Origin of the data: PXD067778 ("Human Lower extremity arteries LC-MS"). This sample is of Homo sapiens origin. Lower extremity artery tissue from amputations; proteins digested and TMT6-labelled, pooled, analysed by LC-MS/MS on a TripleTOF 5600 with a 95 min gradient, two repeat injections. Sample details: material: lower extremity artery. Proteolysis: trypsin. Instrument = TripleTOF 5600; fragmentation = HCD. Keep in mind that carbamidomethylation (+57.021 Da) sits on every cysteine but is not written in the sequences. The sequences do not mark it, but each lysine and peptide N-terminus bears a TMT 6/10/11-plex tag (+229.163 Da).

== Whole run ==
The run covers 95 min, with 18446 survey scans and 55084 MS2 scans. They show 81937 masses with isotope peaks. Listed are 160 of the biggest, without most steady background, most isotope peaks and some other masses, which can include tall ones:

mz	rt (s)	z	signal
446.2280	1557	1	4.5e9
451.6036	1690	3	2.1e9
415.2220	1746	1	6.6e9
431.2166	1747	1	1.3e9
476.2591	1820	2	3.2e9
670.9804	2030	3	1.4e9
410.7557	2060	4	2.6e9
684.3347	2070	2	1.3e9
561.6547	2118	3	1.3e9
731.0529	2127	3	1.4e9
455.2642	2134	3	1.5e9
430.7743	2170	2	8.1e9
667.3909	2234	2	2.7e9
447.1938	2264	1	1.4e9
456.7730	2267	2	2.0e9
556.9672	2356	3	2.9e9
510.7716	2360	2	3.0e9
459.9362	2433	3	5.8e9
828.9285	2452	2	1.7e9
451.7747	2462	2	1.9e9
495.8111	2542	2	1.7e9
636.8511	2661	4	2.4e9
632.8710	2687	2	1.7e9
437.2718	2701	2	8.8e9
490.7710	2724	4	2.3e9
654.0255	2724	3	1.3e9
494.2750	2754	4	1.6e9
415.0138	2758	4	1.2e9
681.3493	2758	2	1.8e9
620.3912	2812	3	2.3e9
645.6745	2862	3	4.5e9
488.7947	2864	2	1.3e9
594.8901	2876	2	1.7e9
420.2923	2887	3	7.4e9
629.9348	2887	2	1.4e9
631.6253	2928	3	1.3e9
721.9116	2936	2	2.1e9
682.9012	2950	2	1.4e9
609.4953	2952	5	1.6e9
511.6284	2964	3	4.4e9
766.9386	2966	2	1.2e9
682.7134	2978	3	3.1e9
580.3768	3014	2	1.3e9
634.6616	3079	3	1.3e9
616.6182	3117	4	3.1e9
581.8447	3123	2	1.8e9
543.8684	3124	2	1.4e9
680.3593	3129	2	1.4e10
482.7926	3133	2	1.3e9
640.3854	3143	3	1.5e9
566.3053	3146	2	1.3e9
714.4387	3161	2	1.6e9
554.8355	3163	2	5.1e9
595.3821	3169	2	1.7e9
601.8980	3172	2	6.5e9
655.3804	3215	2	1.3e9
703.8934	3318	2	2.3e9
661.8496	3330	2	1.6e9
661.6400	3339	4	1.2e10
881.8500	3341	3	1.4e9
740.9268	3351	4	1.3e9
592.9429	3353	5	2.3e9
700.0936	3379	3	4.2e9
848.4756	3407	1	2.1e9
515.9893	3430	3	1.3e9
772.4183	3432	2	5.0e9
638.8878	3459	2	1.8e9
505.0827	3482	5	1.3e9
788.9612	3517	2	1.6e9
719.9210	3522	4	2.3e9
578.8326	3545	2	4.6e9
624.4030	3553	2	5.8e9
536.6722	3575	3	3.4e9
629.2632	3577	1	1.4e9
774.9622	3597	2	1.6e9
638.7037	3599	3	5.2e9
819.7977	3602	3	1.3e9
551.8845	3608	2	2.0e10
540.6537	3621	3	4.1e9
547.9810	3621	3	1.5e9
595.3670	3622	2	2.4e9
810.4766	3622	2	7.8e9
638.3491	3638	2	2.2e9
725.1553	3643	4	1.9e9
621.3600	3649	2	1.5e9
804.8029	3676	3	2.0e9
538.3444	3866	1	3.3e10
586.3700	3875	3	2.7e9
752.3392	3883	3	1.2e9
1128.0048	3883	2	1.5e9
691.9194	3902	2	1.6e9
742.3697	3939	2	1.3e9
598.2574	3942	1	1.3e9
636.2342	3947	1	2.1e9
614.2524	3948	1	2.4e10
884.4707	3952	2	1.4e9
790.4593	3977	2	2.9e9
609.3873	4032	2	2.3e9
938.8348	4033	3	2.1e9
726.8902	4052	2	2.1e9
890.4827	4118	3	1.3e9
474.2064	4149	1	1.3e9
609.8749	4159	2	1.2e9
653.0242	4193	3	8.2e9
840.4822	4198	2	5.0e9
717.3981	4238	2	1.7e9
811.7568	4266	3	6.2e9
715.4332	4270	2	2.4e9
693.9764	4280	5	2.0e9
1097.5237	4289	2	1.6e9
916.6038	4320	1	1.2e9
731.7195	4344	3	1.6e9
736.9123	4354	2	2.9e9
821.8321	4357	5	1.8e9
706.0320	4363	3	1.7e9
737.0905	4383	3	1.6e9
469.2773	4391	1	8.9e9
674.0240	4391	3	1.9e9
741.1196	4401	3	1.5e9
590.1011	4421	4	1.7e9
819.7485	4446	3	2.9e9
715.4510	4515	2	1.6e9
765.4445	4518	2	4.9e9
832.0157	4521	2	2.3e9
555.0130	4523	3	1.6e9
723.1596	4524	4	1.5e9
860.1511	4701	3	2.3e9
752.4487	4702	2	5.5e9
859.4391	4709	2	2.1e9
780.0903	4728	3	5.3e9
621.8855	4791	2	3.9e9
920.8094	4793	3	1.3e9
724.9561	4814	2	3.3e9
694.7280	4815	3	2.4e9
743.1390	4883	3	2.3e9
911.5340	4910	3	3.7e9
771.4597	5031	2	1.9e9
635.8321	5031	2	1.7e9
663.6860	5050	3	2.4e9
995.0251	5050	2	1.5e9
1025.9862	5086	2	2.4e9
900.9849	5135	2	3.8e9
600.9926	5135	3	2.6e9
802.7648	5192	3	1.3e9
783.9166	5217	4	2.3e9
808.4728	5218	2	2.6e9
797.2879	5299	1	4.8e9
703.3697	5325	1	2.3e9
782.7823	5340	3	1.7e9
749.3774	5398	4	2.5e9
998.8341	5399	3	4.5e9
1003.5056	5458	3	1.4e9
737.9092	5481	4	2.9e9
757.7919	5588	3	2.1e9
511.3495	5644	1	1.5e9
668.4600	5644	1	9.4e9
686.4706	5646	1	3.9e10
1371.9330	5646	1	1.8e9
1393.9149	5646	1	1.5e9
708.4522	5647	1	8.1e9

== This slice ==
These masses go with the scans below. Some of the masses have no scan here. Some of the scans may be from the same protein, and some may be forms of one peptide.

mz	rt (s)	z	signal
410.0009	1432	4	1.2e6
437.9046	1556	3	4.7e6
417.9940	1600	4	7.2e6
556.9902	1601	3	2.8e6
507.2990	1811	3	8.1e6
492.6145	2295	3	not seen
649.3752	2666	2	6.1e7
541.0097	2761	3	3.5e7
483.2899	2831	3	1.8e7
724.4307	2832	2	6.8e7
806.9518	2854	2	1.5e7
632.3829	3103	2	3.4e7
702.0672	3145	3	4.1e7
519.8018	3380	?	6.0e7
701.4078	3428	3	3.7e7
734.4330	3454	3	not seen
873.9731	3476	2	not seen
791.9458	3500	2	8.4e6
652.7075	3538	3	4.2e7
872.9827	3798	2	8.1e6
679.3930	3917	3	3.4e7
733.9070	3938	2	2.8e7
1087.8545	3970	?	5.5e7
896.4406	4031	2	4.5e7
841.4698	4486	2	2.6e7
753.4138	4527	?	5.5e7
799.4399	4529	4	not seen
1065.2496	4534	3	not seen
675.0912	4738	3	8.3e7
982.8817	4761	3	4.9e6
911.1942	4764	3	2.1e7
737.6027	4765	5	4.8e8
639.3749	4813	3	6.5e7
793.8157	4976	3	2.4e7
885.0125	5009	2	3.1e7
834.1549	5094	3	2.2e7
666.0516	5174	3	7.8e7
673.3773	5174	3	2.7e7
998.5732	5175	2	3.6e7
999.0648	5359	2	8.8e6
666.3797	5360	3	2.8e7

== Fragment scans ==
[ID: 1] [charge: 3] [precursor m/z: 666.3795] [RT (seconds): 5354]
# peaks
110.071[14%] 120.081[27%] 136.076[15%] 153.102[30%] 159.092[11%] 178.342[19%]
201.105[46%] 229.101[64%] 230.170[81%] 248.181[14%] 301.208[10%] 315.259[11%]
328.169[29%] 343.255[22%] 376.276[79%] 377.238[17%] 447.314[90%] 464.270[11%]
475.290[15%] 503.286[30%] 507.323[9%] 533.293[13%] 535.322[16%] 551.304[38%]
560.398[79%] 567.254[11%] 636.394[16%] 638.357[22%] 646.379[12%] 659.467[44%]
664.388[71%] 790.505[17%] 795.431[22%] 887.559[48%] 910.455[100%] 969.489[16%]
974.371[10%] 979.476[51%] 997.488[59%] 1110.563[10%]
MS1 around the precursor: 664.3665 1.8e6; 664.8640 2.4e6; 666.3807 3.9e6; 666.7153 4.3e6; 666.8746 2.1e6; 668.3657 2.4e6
Peak identities:
y1: 376.276
y2: 447.314
y3: 560.398
y4: 659.467
y5: 790.505
y6: 887.559
b1: 377.238
b2: 464.270
b3: 551.304
b4: 664.388
b5: 795.431
b6: 910.455
b7: 997.488
b8: 1110.563
b3-H2O: 533.293
b4-H2O: 646.379
b7-H2O: 979.476
a4: 636.394
a7: 969.489
internal PM-CO: 201.105
internal PM: 229.101
internal PMV: 328.169
imm(F): 120.081
tag ion: 230.170
Peptide matches:
1. FSSLMDSIPMVLAK (confident)
From: Nebulin (NEB, P20929)

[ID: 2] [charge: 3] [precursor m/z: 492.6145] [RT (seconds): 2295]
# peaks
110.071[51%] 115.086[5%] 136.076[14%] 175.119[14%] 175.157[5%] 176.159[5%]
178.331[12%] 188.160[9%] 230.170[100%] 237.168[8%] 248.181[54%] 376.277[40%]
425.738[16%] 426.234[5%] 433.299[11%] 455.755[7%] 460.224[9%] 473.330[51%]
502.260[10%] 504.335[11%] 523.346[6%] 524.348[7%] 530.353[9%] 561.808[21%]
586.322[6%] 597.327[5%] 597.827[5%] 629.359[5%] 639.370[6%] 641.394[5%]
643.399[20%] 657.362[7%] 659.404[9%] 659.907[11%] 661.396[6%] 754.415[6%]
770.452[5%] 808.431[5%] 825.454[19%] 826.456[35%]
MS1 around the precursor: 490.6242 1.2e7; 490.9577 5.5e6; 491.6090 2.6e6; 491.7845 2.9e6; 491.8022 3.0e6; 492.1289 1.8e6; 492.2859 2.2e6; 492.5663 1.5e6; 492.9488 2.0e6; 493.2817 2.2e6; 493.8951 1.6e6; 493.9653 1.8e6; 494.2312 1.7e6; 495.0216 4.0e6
Peak identities:
y1: 376.277
y2: 433.299
y3: 504.335
y4: 641.394
b3-CH4SO: 586.322
b4-CH4SO: 657.362
imm(H): 110.071
tag ion: 230.170
Peptide matches:
1. IM(ox)CAIHAGK at M+1 (tentative)
From: Nebulin (NEB, P20929), if the peptide is right

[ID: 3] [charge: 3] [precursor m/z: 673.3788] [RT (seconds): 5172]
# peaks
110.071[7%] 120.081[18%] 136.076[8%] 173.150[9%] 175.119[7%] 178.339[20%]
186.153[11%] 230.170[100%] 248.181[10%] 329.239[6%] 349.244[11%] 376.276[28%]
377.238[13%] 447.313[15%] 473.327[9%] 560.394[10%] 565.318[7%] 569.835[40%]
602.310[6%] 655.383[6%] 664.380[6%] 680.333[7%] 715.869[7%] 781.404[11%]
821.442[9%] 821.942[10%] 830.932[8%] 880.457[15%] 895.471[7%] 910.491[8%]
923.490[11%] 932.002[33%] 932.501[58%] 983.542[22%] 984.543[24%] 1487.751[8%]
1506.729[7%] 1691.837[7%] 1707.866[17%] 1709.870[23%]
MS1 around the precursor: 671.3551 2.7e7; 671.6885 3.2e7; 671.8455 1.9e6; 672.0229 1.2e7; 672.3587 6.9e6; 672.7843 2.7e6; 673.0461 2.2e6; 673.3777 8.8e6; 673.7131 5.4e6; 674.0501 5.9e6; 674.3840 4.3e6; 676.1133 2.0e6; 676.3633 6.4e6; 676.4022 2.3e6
Peak identities:
y1: 376.276
y2: 447.313
y3: 560.394
y8^2+: 569.835
y13^2+: 821.442
b1: 377.238
b3: 565.318
b4: 664.380
b6: 880.457
a1: 349.244
imm(F): 120.081
tag ion: 230.170
y13^2+ 13C: 821.942
Peptide matches:
1. FTSVTDSLEQVLAK with a sodium ion in place of a proton (+21.982 Da) (unlocalised) (fairly confident)
From: Nebulin (NEB, P20929)

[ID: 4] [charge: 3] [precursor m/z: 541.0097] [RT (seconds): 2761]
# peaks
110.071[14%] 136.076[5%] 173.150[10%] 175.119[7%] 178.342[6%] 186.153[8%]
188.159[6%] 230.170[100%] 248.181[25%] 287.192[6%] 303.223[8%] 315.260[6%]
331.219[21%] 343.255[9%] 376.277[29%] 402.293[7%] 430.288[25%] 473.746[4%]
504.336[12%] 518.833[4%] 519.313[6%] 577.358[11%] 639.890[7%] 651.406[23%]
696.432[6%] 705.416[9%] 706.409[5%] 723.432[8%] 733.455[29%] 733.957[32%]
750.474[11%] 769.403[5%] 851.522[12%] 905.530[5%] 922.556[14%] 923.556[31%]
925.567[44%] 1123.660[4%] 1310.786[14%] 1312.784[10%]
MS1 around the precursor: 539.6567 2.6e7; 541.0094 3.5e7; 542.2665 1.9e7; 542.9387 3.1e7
Peak identities:
y1: 376.277
y7^2+: 639.890
b1: 343.255
b2: 430.288
a1: 315.260
a2: 402.293
tag ion: 230.170
Peptide matches:
1. LSLEESKK (fairly confident)
From: Nebulin (NEB, P20929)

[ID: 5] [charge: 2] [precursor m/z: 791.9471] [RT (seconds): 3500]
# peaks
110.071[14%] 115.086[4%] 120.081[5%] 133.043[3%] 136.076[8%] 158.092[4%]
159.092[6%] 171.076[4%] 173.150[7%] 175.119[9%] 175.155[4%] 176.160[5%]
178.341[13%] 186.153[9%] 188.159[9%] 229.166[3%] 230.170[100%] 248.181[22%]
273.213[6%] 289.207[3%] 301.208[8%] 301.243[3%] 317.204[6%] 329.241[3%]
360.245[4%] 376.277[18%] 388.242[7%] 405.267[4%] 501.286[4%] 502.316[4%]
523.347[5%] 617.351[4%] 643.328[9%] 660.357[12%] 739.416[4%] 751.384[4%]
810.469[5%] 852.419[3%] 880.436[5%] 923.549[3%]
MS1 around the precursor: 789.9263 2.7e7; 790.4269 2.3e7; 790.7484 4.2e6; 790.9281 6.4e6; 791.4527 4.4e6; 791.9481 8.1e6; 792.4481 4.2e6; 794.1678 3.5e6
Peak identities:
y1: 376.277
y2: 523.347
y4: 739.416
y5: 810.469
y6: 923.549
b1: 301.208
b2: 388.242
a1: 273.213
a2: 360.245
imm(F): 120.081
tag ion: 230.170
Peptide matches:
1. ASRDIASEFK at M+1 (fairly confident)
From: Nebulin (NEB, P20929)

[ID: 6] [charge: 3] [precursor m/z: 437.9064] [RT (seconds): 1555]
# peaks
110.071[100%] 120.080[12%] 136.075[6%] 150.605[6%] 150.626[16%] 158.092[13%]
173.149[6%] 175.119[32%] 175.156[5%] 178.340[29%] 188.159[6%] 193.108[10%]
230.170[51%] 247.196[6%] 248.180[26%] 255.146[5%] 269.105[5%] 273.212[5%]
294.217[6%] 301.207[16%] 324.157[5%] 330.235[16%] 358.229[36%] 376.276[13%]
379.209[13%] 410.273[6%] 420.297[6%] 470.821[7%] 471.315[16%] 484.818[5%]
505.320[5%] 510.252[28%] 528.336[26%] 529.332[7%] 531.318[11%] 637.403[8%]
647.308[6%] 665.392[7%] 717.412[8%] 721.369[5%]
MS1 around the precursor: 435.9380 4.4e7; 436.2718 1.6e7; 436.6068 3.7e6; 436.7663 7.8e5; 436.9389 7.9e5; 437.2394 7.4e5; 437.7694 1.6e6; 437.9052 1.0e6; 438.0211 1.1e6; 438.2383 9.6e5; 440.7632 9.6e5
Peak identities:
y1: 175.119
y3: 379.209
y4: 510.252
y5: 647.308
y5^2+: 324.157
b1: 358.229
b2: 471.315
b3: 528.336
b4: 665.392
y1-NH3: 158.092
a1: 330.235
a4: 637.403
internal HM: 269.105
imm(H): 110.071
imm(F): 120.080
tag ion: 230.170
Peptide matches:
1. QLGHHMGFR (fairly confident)
From: Nebulin (NEB, P20929)

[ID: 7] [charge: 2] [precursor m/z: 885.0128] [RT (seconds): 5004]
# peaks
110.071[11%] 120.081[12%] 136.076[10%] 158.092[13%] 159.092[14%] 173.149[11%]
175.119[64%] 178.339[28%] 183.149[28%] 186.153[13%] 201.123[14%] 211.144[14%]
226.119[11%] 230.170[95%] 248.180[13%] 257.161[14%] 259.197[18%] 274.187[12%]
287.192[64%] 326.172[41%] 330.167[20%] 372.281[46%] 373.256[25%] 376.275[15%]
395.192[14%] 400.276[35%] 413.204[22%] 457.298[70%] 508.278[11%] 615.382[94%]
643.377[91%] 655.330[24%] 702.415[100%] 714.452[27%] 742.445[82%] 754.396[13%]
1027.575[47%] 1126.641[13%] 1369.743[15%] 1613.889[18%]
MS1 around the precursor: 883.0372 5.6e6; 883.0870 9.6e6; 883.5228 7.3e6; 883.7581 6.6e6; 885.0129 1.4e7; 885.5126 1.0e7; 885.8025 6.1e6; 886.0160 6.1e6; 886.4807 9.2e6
Peak identities:
y1: 175.119
y2: 274.187
y3: 373.256
y5: 615.382
y6: 702.415
y9: 1027.575
y10: 1126.641
y12: 1369.743
b1: 287.192
b2: 400.276
b3: 457.298
b4: 643.377
b5: 742.445
y1-NH3: 158.092
y2-NH3: 257.161
a1: 259.197
a2: 372.281
a5: 714.452
internal PI-CO: 183.149
internal SL: 201.123
internal PI: 211.144
internal PID: 326.172
internal SLE: 330.167
internal PIDS: 413.204
internal PIDSLE: 655.330
imm(W): 159.092
tag ion: 230.170
Peptide matches:
1. GIGWVPIDSLEVVR (confident)
From: Nebulin (NEB, P20929)

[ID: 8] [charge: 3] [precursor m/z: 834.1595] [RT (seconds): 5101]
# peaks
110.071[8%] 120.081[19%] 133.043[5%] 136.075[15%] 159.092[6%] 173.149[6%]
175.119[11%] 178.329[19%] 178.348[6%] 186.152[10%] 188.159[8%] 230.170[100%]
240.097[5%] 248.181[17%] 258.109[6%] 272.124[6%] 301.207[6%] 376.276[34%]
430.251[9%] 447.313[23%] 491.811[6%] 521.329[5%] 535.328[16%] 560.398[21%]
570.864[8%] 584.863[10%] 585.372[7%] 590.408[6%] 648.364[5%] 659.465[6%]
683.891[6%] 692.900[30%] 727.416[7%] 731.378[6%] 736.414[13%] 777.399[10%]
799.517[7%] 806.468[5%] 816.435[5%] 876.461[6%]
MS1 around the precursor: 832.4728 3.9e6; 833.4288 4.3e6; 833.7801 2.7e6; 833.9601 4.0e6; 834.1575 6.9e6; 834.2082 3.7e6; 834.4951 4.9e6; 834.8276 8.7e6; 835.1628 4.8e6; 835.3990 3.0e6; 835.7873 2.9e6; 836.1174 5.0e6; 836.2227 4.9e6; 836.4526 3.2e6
Compared with scan 3, this peptide measures about 482.34 Da heavier. Recurring here: scan 3's y1, y2 and y3.
Peak identities:
y1: 376.276
y2: 447.313
y3: 560.398
y4: 659.465
b4^2+: 491.811
b5^2+: 535.328
b6^2+: 584.863
b8^2+: 692.900
b9^2+: 736.414
b8-H2O^2+: 683.891
b9-H2O^2+: 727.416
imm(F): 120.081
tag ion: 230.170
Peptide matches:
1. FKFTSVTDSLEQVLAK (confident)
From: Nebulin (NEB, P20929)

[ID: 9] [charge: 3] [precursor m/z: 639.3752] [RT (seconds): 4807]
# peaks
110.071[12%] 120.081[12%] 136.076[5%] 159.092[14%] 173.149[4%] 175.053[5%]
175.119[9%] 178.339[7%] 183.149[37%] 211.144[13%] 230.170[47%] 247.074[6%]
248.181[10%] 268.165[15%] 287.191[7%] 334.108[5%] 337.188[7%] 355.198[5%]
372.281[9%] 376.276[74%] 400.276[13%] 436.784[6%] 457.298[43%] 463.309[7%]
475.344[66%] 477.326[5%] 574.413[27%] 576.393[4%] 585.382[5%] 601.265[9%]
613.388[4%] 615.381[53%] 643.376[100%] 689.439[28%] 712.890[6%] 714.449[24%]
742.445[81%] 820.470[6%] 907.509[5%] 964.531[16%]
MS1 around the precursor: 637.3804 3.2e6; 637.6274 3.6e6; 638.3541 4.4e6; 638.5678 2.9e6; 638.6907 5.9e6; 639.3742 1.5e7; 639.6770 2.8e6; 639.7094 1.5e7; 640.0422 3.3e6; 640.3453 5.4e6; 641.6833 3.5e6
Peak identities:
y1: 376.276
y2: 475.344
y3: 574.413
y4: 689.439
y6: 907.509
y7: 964.531
b1: 287.191
b2: 400.276
b3: 457.298
b4: 643.376
b5: 742.445
a2: 372.281
a4: 615.381
a5: 714.449
internal PI-CO: 183.149
internal PI: 211.144
internal MD: 247.074
internal PIG: 268.165
internal SMD: 334.108
internal PIGS: 355.198
internal PIGSMD: 601.265
imm(W): 159.092
tag ion: 230.170
Peptide matches:
1. GIGWVPIGSMDVVK (confident)
From: Nebulin (NEB, P20929)

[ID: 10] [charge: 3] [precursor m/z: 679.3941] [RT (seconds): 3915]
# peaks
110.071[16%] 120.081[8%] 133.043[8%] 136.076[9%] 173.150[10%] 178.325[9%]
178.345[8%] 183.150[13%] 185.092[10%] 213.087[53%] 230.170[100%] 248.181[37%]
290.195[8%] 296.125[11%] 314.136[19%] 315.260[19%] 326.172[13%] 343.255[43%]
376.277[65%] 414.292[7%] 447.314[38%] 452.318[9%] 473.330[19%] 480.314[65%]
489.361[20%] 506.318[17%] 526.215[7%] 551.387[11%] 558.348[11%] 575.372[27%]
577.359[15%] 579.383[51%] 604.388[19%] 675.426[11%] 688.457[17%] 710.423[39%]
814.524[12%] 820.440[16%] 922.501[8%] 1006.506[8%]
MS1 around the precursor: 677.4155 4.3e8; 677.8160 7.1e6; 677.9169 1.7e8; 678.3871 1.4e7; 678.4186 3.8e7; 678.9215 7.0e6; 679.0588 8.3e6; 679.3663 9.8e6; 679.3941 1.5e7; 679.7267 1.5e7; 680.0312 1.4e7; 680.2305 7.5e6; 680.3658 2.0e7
Peak identities:
y1: 376.277
y2: 447.314
y3: 575.372
y4: 688.457
b1: 343.255
b2: 480.314
b3: 579.383
b3^2+: 290.195
b4: 710.423
b6: 922.501
y3-NH3: 558.348
a1: 315.260
a2: 452.318
a3: 551.387
internal PD-CO: 185.092
internal PD: 213.087
internal PDT-H2O: 296.125
internal PDT: 314.136
internal PDI: 326.172
internal PDTPD: 526.215
imm(H): 110.071
tag ion: 230.170
Peptide matches:
1. IHVMPDTPDILQAK (confident)
From: Nebulin (NEB, P20929)

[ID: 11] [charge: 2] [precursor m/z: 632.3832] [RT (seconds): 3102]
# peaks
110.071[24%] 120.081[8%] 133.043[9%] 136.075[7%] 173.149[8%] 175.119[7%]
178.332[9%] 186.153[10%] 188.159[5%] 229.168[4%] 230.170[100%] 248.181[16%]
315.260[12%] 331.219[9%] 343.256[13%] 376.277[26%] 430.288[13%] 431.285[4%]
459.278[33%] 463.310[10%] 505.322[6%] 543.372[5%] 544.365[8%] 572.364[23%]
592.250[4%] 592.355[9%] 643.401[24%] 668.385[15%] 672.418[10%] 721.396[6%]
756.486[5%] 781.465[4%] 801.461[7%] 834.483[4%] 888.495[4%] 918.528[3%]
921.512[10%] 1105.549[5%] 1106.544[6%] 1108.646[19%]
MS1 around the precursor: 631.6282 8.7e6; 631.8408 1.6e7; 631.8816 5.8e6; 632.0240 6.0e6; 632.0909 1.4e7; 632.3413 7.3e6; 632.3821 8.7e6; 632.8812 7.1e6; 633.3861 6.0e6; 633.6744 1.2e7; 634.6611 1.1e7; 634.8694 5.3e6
Compared with scan 4, the neutral mass is about 357.26 Da lighter. Shared peaks include scan 4's b1, b2 and y1.
Peak identities:
y1: 376.277
y2: 463.310
y3: 592.355
y4: 721.396
y5: 834.483
y6: 921.512
b1: 343.256
b2: 430.288
b3: 543.372
b4: 672.418
b5: 801.461
b6: 888.495
a1: 315.260
tag ion: 230.170
Peptide matches:
1. LSLEESK (confident)
From: Nebulin (NEB, P20929)
Probable second peptide in the scan: TQIAICPNNHEVHIYEK/4 at m/z 631.84, with b2 459.278, y2 505.322, b3 572.364, b4 643.401, y3 668.385, b5 756.486, y4 781.465, y5 918.528

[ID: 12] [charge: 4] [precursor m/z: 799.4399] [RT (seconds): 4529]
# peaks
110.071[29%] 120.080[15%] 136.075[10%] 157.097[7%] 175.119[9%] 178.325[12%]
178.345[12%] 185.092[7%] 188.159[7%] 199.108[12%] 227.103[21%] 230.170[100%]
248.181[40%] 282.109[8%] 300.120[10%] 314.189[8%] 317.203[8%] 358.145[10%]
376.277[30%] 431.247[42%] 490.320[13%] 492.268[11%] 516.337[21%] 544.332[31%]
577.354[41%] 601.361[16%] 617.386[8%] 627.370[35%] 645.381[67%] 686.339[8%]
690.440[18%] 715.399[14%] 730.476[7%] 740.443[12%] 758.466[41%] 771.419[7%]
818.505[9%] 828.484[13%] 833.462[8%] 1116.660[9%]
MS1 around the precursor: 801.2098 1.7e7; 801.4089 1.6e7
Peak identities:
y1: 376.277
y2: 490.320
y3: 577.354
y4: 690.440
y5: 818.505
y8: 1116.660
b1: 317.203
b2: 431.247
b3: 544.332
b4: 645.381
b5: 758.466
b4-H2O: 627.370
a3: 516.337
a4: 617.386
a5: 730.476
internal PS-CO: 157.097
internal PS: 185.092
internal TP: 199.108
internal PE: 227.103
internal PSD-H2O: 282.109
internal PSD: 300.120
internal PEM: 358.145
imm(H): 110.071
tag ion: 230.170
Peptide matches:
1. SNITIPSDTPEMLQAHINALQISNK at M+1 (fairly confident)
From: Nebulin (NEB, P20929)

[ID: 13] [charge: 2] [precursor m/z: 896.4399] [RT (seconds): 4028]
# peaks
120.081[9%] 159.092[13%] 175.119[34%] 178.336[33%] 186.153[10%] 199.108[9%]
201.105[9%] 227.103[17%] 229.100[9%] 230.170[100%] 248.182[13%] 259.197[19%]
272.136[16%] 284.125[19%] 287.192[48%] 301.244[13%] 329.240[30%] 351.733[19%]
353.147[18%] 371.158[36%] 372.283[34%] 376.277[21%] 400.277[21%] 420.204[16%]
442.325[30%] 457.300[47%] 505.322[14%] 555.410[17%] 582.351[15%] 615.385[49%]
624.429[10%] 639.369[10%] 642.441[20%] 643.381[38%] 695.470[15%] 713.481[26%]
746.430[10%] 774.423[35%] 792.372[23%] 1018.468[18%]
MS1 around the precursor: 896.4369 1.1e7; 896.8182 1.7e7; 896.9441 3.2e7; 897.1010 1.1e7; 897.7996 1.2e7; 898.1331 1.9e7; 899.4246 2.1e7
Peak identities:
y1: 175.119
y3: 420.204
y7: 792.372
y9: 1018.468
b1: 287.192
b2: 400.277
b3: 457.300
b4: 643.381
b5: 774.423
y2-NH3: 272.136
a1: 259.197
a2: 372.283
a4: 615.385
a5: 746.430
internal PEG: 284.125
internal PEGS: 371.158
imm(W): 159.092
tag ion: 230.170
Peptide matches:
1. GIGWMPEGSVEMNR (confident)
From: Nebulin (NEB, P20929)

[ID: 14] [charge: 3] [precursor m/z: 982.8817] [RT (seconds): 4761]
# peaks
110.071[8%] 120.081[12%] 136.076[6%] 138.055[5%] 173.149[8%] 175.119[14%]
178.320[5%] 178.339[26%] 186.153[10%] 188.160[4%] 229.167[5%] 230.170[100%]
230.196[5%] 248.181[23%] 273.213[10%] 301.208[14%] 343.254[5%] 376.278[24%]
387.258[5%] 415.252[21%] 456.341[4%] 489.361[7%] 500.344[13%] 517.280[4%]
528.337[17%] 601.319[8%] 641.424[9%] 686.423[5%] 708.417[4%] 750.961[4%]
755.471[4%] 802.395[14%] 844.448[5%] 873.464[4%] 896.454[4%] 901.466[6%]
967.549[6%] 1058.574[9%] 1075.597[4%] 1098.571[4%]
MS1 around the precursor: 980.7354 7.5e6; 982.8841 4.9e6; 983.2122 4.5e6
Peak identities:
y1: 376.278
y2: 489.361
y7: 1098.571
b1: 301.208
b2: 415.252
b3: 528.337
b4: 641.424
b5: 755.471
b8: 1058.574
b9^2+: 708.417
a1: 273.213
a2: 387.258
a3: 500.344
imm(Y): 136.076
tag ion: 230.170
Peptide matches:
1. ANLINTSDKLYRMGYEELK at M+1 (confident)
From: Nebulin (NEB, P20929)

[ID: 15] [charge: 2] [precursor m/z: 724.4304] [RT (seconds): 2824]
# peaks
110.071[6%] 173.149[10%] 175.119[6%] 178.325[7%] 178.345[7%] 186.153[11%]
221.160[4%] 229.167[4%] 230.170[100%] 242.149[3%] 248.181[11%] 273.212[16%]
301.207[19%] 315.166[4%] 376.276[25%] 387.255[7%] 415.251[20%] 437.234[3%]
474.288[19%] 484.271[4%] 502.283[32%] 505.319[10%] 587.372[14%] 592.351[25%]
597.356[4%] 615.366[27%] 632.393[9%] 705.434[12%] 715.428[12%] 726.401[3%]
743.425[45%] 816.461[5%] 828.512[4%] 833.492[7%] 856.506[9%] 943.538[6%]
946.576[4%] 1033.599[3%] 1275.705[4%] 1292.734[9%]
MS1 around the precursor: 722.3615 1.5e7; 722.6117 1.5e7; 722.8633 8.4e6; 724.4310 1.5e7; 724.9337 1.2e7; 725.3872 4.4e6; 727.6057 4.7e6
Peak identities:
y1: 376.276
y2: 505.319
y3: 592.351
y4: 705.434
y5: 833.492
y6: 946.576
b1: 301.207
b2: 415.251
b3: 502.283
b4: 615.366
b5: 743.425
b6: 856.506
b7: 943.538
y5-NH3: 816.461
b3-H2O: 484.271
b4-H2O: 597.356
b5-NH3: 726.401
a1: 273.212
a2: 387.255
a3: 474.288
a4: 587.372
a6: 828.512
prec-H2O^2+: 715.428
internal LQ: 242.149
internal NSL: 315.166
tag ion: 230.170
Peptide matches:
1. ANSLQISEK (confident)
From: Nebulin (NEB, P20929)

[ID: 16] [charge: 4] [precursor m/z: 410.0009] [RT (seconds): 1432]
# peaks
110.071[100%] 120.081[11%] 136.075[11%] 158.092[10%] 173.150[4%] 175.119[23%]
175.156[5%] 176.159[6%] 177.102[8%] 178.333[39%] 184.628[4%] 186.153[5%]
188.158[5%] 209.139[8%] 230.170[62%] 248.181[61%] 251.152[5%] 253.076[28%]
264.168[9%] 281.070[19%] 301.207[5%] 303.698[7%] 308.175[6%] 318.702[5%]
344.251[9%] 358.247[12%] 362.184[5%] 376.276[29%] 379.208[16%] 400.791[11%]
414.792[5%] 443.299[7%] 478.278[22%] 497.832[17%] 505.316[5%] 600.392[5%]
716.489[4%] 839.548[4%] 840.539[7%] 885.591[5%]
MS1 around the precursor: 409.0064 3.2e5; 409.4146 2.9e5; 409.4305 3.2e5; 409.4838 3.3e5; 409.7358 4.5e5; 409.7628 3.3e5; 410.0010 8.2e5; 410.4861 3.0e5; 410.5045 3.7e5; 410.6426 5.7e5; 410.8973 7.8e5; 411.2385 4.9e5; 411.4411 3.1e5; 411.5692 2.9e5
Peak identities:
y1: 175.119
y3: 379.208
y4: 478.278
y5^2+: 308.175
b2^2+: 358.247
b3^2+: 414.792
b4: 885.591
b4^2+: 443.299
y1-NH3: 158.092
y3-NH3: 362.184
imm(H): 110.071
imm(F): 120.081
tag ion: 230.170
Peptide matches:
1. KQLGHHVGFR (confident)
From: Nebulin (NEB, P20929)

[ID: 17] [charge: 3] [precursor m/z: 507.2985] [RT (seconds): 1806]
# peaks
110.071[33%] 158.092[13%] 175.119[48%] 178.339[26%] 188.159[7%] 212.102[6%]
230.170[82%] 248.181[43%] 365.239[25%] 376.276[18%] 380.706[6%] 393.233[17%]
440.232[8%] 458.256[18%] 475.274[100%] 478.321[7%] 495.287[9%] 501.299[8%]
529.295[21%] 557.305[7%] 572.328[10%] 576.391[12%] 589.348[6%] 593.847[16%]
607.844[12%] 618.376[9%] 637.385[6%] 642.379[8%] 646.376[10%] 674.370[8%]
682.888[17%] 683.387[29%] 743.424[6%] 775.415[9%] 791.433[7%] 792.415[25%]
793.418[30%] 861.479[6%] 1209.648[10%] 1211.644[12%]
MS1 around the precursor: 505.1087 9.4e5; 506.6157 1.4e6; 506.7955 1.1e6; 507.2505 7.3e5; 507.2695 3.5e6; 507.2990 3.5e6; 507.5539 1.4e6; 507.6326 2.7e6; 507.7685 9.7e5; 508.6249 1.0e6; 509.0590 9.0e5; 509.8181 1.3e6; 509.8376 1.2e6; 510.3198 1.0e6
Peak identities:
y1: 175.119
b2: 458.256
b3: 529.295
b4: 642.379
b5: 743.424
y1-NH3: 158.092
y5-NH3: 861.479
prec-H2O^3+: 501.299
tag ion: 230.170
Peptide matches:
1. NNAITMNKR (confident)
From: Nebulin (NEB, P20929)

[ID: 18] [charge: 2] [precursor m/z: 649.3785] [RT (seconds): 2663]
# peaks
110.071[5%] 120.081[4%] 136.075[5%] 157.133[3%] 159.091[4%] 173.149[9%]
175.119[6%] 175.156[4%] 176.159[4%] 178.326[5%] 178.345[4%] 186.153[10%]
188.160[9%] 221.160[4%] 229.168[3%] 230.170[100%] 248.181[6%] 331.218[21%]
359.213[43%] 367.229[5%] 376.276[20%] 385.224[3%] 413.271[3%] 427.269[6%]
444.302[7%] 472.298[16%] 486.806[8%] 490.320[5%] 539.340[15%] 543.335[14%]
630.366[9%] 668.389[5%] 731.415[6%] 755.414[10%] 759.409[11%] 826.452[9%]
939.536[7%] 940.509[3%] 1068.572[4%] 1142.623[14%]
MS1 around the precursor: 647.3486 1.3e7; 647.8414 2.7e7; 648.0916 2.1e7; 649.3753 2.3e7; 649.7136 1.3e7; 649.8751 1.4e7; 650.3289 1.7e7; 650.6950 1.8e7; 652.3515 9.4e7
Peak identities:
y1: 376.276
y2: 539.340
y3: 668.389
y4: 755.414
y5: 826.452
y6: 939.536
b1: 359.213
b2: 472.298
b3: 543.335
b4: 630.366
b5: 759.409
a1: 331.218
a2: 444.302
a5: 731.415
imm(Y): 136.075
tag ion: 230.170
Peptide matches:
1. EIASEYK (fairly confident)
From: Nebulin (NEB, P20929)

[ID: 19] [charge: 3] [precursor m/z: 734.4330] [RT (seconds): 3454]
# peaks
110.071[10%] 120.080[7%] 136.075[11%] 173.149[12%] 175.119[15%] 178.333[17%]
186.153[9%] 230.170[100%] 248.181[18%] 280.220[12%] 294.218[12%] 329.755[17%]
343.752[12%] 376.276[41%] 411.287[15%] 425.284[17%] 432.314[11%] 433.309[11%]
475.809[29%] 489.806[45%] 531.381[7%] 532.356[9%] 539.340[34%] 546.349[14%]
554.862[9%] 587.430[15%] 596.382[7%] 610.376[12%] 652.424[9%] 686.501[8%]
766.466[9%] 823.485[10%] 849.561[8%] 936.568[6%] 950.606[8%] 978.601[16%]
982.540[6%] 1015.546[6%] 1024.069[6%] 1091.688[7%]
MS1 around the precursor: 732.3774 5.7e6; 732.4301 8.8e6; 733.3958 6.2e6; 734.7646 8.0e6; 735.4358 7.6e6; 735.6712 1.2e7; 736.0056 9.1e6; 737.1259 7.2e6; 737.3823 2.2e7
Peak identities:
y1: 376.276
y2: 539.340
y3: 652.424
y4: 766.466
y6: 982.540
b1: 587.430
b1^2+: 294.218
b2: 686.501
b2^2+: 343.752
b3: 849.561
b3^2+: 425.284
b4: 978.601
b4^2+: 489.806
b5: 1091.688
b5^2+: 546.349
b6^2+: 610.376
a4: 950.606
imm(Y): 136.075
tag ion: 230.170
Peptide matches:
1. KVYELQSENLYK (confident)
From: Nebulin (NEB, P20929)

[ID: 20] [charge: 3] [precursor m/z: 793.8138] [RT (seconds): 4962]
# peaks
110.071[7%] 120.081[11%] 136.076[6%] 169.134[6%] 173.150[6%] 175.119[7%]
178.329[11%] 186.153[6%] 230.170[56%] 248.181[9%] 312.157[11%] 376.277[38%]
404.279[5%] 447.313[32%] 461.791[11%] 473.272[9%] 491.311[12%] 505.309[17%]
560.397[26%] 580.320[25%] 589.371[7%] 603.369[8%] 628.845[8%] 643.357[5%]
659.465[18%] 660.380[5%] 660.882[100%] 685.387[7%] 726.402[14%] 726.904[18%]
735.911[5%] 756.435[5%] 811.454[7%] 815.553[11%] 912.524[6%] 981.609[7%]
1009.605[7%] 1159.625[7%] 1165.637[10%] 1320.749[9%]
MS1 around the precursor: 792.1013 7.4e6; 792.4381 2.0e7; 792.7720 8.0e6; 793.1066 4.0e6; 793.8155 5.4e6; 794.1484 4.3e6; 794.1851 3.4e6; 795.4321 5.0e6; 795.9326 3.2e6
Peak identities:
y1: 376.277
y2: 447.313
y3: 560.397
y4: 659.465
y6: 815.553
b4^2+: 461.791
b5: 1009.605
b5^2+: 505.309
b7^2+: 603.369
b8: 1320.749
b8^2+: 660.882
b9^2+: 726.402
b11^2+: 811.454
a5: 981.609
internal PVD: 312.157
imm(F): 120.081
tag ion: 230.170
b9^2+ 13C: 726.904
Peptide matches:
1. TKFSSPVDMLGVVLAK (confident)
From: Nebulin (NEB, P20929)

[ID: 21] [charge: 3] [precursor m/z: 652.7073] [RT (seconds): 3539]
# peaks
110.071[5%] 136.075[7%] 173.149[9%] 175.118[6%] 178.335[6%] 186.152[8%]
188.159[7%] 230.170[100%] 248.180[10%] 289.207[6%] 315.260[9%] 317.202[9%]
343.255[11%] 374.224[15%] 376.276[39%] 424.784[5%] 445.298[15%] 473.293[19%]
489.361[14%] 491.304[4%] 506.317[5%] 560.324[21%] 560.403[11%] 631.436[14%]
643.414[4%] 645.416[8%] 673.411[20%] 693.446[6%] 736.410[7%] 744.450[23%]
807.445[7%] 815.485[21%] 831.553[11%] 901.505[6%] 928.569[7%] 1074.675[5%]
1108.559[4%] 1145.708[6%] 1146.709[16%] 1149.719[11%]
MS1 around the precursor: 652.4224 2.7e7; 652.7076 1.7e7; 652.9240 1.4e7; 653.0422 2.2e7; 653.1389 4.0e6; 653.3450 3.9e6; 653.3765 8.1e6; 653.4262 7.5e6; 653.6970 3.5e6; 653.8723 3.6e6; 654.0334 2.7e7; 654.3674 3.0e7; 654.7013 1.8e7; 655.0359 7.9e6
Peak identities:
y1: 376.276
y2: 491.304
y3^2+: 424.784
b1: 343.255
b2: 506.317
b4: 736.410
b5: 807.445
b7: 1108.559
y2-H2O: 473.293
a1: 315.260
imm(Y): 136.075
tag ion: 230.170
Peptide matches:
1. LYTEAWDKDK (confident)
From: Nebulin (NEB, P20929)

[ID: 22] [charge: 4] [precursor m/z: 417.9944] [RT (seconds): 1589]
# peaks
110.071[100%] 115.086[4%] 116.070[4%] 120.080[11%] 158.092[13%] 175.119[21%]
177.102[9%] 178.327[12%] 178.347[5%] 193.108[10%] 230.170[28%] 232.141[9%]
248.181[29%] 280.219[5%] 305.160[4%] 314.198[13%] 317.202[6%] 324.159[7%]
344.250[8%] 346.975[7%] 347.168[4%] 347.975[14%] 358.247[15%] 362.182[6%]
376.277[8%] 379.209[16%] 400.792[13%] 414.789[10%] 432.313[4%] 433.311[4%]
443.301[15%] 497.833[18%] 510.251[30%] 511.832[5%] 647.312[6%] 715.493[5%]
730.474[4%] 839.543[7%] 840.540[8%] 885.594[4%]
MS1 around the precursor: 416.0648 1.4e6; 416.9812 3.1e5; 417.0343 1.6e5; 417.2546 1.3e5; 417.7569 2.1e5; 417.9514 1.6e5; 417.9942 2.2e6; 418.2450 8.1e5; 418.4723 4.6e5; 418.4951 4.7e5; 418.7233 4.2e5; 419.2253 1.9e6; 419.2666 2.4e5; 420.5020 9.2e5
Compared with scan 6, this peptide measures about 357.25 Da heavier. The peaks in common include scan 6's y1, y3, y4, y5 and y5^2+. Shifted by that mass: that scan's b1 to 715.493 (b2 here), b3 to 885.594 (b4 here).
Peak identities:
y1: 175.119
y3: 379.209
y4: 510.251
y5: 647.312
y5^2+: 324.159
b2: 715.493
b2^2+: 358.247
b3^2+: 414.789
b4: 885.594
b4^2+: 443.301
b5^2+: 511.832
y1-NH3: 158.092
y2-NH3: 305.160
y3-NH3: 362.182
imm(H): 110.071
imm(F): 120.080
tag ion: 230.170
Peptide matches:
1. KQLGHHMGFR (confident)
From: Nebulin (NEB, P20929)

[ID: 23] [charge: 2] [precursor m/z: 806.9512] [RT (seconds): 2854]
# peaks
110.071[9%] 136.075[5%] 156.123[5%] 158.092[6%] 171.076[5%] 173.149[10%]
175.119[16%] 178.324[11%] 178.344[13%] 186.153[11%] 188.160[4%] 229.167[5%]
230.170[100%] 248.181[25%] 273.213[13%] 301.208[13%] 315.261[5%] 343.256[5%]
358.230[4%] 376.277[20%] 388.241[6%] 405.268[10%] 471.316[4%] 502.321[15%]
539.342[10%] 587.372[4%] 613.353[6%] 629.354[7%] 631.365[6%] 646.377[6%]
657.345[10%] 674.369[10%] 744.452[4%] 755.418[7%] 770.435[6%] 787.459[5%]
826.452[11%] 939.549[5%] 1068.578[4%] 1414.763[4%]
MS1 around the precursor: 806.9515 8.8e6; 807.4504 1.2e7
Against scan 18, this peptide measures about 315.15 Da heavier. The peaks in common include that scan's y1, y2, y4, y5 and y6. Shifted by that mass: scan 18's b1 to 674.369 (b4 here), b2 to 787.459 (b5 here).
Peak identities:
y1: 376.277
y2: 539.342
y4: 755.418
y5: 826.452
y6: 939.549
y7: 1068.578
b1: 301.208
b2: 388.241
b4: 674.369
b5: 787.459
b4-NH3: 657.345
b5-NH3: 770.435
a1: 273.213
a4: 646.377
imm(Y): 136.075
tag ion: 230.170
Peptide matches:
1. ASR(cit)EIASEYK (fairly confident)
From: Nebulin (NEB, P20929)

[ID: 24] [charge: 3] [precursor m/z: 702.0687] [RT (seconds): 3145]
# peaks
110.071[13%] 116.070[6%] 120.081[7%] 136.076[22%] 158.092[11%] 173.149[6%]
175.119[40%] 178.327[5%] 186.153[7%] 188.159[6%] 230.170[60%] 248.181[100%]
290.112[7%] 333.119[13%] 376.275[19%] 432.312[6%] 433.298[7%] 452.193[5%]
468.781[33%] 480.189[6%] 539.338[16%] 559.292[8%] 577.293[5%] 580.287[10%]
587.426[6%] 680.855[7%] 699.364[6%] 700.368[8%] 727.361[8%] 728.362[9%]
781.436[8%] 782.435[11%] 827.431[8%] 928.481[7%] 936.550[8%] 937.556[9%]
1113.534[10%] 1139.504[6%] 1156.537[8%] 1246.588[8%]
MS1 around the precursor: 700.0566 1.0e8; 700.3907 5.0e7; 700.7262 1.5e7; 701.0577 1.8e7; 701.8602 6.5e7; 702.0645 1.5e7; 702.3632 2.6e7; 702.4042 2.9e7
Peak identities:
y1: 376.275
y2: 539.338
b1: 587.426
b4: 936.550
b4^2+: 468.781
imm(Y): 136.076
tag ion: 230.170
b4 13C: 937.556
Peptide matches:
1. KAYDLQSDSVYK (fairly confident)
From: Nebulin (NEB, P20929)

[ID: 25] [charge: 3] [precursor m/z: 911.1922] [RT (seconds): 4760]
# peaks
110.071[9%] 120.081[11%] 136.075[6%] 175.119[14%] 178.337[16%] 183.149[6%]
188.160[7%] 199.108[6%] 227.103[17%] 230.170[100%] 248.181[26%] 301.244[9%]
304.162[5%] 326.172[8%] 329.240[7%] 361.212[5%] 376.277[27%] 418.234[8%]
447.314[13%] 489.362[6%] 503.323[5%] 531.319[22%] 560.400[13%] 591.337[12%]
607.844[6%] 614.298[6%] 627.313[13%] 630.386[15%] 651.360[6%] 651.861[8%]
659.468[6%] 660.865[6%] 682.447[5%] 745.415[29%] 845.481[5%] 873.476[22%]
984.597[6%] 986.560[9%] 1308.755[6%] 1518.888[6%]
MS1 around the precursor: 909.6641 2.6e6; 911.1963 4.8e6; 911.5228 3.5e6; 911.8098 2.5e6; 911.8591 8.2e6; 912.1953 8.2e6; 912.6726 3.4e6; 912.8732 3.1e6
Peak identities:
y1: 376.277
y2: 447.314
y3: 560.400
y4: 659.468
b9-H2O^2+: 607.844
b10-H2O^2+: 651.360
b10-NH3^2+: 651.861
imm(F): 120.081
tag ion: 230.170
Peptide matches:
1. TRPEALSFTSIVDTPEVVLAK (tentative)
From: Nebulin (NEB, P20929), if the peptide is right
Probable second peptide in the scan: MGLVDQLVEPLGPGLKPPEER/3 at m/z 911.52, with y1 175.119, y2 304.162, b2 418.234, b3 531.319, y5 627.313, b4 630.386, b5 745.415, b6 873.476, b7 986.560, y10 1308.755, y12 1518.888

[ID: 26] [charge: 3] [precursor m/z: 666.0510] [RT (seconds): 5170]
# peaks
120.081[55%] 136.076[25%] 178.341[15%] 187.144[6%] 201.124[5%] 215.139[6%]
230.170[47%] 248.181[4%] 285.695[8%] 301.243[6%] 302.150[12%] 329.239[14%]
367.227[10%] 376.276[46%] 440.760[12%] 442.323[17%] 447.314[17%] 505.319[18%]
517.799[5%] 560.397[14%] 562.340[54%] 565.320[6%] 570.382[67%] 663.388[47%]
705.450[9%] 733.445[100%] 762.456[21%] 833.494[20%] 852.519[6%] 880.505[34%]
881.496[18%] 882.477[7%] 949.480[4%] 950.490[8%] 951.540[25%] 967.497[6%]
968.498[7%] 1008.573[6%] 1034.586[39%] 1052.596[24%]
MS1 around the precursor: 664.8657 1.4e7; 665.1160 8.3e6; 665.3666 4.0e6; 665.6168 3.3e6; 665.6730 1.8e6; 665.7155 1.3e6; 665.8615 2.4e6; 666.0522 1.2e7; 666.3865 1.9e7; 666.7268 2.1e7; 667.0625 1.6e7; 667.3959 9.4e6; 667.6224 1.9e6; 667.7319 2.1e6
Compared with scan 3, the neutral mass is about 21.98 Da lighter. Shared peaks include that scan's b3, y1, y2 and y3.
Peak identities:
y1: 376.276
y2: 447.314
y3: 560.397
b3: 565.320
b7: 967.497
b7-H2O: 949.480
imm(F): 120.081
tag ion: 230.170
Peptide matches:
1. FTSVTDSLEQVLAK (fairly confident)
From: Nebulin (NEB, P20929)
Probable second peptide in the scan: VIQYFATIAVTGEK/3 at m/z 666.73, with b2 442.323, y2 505.319, y3 562.340, b3 570.382, y4 663.388, b4 733.445, y5 762.456, y6 833.494, b7 1052.596

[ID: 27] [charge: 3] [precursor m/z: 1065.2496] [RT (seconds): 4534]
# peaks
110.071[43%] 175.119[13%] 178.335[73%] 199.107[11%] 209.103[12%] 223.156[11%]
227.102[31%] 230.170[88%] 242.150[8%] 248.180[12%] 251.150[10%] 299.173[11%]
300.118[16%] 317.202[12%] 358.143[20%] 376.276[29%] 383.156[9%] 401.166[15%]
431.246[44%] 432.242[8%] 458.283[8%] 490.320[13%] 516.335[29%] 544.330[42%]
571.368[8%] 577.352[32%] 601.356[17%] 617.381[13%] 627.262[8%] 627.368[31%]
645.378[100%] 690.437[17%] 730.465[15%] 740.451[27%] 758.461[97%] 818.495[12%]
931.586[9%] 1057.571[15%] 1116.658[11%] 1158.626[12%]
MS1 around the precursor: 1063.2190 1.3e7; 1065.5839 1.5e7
Peak identities:
y1: 376.276
y2: 490.320
y3: 577.352
y4: 690.437
y5: 818.495
y6: 931.586
y8: 1116.658
b1: 317.202
b2: 431.246
b3: 544.330
b4: 645.378
b5: 758.461
b8: 1057.571
b9: 1158.626
b4-H2O: 627.368
b5-H2O: 740.451
a3: 516.335
a4: 617.381
a5: 730.465
internal TP: 199.107
internal AH: 209.103
internal HI-CO: 223.156
internal PE: 227.102
internal LQ: 242.150
internal HI: 251.150
internal INA: 299.173
internal PSD: 300.118
internal PEM: 358.143
internal PSDT: 401.166
internal PSDTPE: 627.262
imm(H): 110.071
tag ion: 230.170
Peptide matches:
1. SNITIPSDTPEMLQAHINALQISNK (confident)
From: Nebulin (NEB, P20929)

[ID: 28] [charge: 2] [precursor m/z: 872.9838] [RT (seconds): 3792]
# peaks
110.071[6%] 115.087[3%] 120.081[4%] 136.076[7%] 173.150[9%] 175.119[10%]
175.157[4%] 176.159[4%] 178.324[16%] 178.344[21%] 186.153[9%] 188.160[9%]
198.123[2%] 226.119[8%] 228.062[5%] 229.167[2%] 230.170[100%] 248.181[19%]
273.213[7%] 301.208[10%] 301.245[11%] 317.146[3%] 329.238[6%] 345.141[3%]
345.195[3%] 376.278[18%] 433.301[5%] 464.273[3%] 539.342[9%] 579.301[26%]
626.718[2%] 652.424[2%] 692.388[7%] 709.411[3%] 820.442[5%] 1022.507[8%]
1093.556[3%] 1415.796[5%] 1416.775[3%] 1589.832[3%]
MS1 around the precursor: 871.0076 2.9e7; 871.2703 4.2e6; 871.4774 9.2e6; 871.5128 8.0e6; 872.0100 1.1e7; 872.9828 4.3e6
Peak identities:
y1: 376.278
y2: 539.342
y3: 652.424
b1: 301.208
b2: 464.273
b3: 579.301
b4: 692.388
b5: 820.442
b7: 1022.507
b8: 1093.556
a1: 273.213
imm(Y): 136.076
tag ion: 230.170
Peptide matches:
1. AYDLQSDAIYK (tentative)
2. AYDLQSDALYK (tentative)
Leucine and isoleucine cannot be told apart here.
From: Nebulin (NEB, P20929)

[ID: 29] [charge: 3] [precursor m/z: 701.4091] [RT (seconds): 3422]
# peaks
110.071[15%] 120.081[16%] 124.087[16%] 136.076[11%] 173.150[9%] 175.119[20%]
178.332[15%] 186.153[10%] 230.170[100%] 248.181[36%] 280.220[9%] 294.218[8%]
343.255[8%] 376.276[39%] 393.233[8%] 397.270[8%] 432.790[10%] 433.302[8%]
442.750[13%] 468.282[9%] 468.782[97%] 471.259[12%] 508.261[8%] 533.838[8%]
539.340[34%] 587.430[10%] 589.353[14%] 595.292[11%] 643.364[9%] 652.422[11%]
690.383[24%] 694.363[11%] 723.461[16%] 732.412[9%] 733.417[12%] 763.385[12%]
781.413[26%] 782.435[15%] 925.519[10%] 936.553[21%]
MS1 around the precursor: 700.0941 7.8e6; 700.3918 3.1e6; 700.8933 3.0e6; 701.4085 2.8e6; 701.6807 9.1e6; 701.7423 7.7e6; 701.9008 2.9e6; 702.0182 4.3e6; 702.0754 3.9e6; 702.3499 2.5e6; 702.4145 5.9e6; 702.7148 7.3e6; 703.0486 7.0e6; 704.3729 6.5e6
Peak identities:
y1: 376.276
y2: 539.340
y3: 652.422
y4: 723.461
y6: 925.519
b1: 587.430
b1^2+: 294.218
b4: 936.553
b4^2+: 468.782
b6^2+: 589.353
b8^2+: 690.383
imm(Y): 136.076
tag ion: 230.170
Peptide matches:
1. KAYDLQSDAIYK (tentative)
2. KAYDLQSDALYK (tentative)
Leucine and isoleucine cannot be told apart here.
From: Nebulin (NEB, P20929)

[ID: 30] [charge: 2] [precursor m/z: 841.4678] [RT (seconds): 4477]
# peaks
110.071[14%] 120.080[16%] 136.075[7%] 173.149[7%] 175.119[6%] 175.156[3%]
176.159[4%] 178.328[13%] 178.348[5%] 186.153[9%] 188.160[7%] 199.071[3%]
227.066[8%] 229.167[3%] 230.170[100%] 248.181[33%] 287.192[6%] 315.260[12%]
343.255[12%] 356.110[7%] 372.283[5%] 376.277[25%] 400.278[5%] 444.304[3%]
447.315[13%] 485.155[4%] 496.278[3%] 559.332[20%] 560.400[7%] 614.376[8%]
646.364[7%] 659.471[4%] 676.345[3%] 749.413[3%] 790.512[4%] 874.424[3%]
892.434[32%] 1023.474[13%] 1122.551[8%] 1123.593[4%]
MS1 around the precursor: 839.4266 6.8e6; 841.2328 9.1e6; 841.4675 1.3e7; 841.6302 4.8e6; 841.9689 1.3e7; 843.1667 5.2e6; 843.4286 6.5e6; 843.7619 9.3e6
Peak identities:
y1: 376.277
y2: 447.315
y3: 560.400
y4: 659.471
y5: 790.512
b1: 343.255
b2: 444.304
b3: 559.332
b4: 646.364
b6: 892.434
b7: 1023.474
b8: 1122.551
b6-H2O: 874.424
a1: 315.260
tag ion: 230.170
Peptide matches:
1. LTDSMDMVLAK (confident)
From: Nebulin (NEB, P20929)

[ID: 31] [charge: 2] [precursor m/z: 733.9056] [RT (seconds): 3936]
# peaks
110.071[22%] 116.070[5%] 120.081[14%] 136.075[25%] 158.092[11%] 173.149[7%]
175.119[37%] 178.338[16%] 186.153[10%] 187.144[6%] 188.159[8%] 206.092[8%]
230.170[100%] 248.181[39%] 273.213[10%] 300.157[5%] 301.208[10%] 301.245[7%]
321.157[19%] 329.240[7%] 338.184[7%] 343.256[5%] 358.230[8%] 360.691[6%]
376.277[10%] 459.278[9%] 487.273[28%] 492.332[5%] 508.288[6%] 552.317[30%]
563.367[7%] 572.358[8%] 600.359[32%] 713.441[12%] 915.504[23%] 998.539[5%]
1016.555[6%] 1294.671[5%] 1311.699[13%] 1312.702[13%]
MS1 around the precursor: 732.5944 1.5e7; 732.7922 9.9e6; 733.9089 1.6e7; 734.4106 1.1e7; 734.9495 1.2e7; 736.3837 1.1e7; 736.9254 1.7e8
Peak identities:
y1: 175.119
y2: 338.184
y4: 552.317
b1: 301.208
b2: 358.230
b3: 487.273
b4: 600.359
b5: 713.441
b7: 915.504
b8: 1016.555
y1-NH3: 158.092
y2-NH3: 321.157
b8-H2O: 998.539
a1: 273.213
a3: 459.278
internal GEL: 300.157
imm(Y): 136.075
tag ion: 230.170
Peptide matches:
1. AGELLSDTIYR (confident)
From: Nebulin (NEB, P20929)

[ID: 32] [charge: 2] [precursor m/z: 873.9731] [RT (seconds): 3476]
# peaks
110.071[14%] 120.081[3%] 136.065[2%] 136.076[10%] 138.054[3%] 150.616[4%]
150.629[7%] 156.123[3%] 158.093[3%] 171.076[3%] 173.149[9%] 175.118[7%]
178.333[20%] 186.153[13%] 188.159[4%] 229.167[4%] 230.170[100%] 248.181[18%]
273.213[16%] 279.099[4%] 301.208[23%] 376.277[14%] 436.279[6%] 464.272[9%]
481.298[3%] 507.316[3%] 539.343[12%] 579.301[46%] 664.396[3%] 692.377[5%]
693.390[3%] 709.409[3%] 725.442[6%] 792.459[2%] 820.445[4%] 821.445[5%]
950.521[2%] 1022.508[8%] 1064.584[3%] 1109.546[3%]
Against scan 24, the neutral mass is about 357.25 Da lighter. The peaks in common include that scan's y1 and y2. Shifted by that mass: that scan's b4 to 579.301 (b3 here).
Peak identities:
y1: 376.277
y2: 539.343
y4: 725.442
b1: 301.208
b2: 464.272
b3: 579.301
b4: 692.377
b5: 820.445
b7: 1022.508
b8: 1109.546
a1: 273.213
a2: 436.279
imm(Y): 136.076
tag ion: 230.170
Peptide matches:
1. AYDLQSDSVYK (confident)
From: Nebulin (NEB, P20929)

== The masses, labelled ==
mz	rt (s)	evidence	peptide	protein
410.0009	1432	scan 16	KQLGHHVGFR	NEB
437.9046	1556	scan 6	QLGHHMGFR	NEB
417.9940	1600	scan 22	KQLGHHMGFR	NEB
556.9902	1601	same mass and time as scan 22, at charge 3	KQLGHHMGFR	NEB
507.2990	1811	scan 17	NNAITMNKR	NEB
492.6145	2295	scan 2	IM(ox)CAIHAGK at M+1 (only a guess)	NEB, if the peptide is right
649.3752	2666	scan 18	EIASEYK	NEB
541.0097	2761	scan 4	LSLEESKK	NEB
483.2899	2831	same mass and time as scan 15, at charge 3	ANSLQISEK	NEB
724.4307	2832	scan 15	ANSLQISEK	NEB
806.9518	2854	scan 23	ASR(cit)EIASEYK	NEB
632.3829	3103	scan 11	LSLEESK	NEB
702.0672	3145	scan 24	KAYDLQSDSVYK	NEB
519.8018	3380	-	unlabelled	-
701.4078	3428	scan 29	KAYDLQSDAIYK (I or L uncertain)	NEB
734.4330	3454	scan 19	KVYELQSENLYK	NEB
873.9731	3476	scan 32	AYDLQSDSVYK	NEB
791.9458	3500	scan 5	ASRDIASEFK at M+1	NEB
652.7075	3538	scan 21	LYTEAWDKDK	NEB
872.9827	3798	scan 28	AYDLQSDAIYK (I or L uncertain)	NEB
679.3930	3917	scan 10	IHVMPDTPDILQAK	NEB
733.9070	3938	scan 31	AGELLSDTIYR	NEB
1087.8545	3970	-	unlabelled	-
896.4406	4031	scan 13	GIGWMPEGSVEMNR	NEB
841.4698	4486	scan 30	LTDSMDMVLAK	NEB
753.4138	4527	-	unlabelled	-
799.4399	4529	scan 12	SNITIPSDTPEMLQAHINALQISNK at M+1	NEB
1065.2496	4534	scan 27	SNITIPSDTPEMLQAHINALQISNK	NEB
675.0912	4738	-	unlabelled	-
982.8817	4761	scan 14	ANLINTSDKLYRMGYEELK at M+1	NEB
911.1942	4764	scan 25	TRPEALSFTSIVDTPEVVLAK (uncertain)	NEB, if the peptide is right
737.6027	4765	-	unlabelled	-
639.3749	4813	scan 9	GIGWVPIGSMDVVK	NEB
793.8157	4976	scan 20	TKFSSPVDMLGVVLAK	NEB
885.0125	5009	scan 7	GIGWVPIDSLEVVR	NEB
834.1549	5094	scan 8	FKFTSVTDSLEQVLAK	NEB
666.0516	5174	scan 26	FTSVTDSLEQVLAK	NEB
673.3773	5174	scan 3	FTSVTDSLEQVLAK + a sodium ion in place of a proton (+21.982 Da) (site open)	NEB
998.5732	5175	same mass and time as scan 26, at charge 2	FTSVTDSLEQVLAK	NEB
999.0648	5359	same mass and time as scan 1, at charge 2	FSSLMDSIPMVLAK	NEB
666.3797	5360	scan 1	FSSLMDSIPMVLAK	NEB

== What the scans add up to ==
- Scans 1, 3, 4, 5, 6, 7, 8, 9, 10, 11, 12, 13, 14, 15, 16, 17, 18, 19, 20, 21, 22, 23, 24, 26, 27, 28, 29, 30, 31 and 32: 28 peptides of Nebulin (NEB, P20929). These scans cover residues 2030-2037, 2216-2226, 2248-2261, 2314-2323, 2355-2370, 2402-2413, 2505-2523, 2541-2550, 2699-2712, 2722-2731, 2784-2793, 2940-2964, 3150-3163, 3636-3649, 3653-3663, 3860-3871, 4103-4114, 4122-4135, 4171-4179, 4190-4214 and 4258-4267 of its 8525 residues. Scans 2 and 25 may belong here too.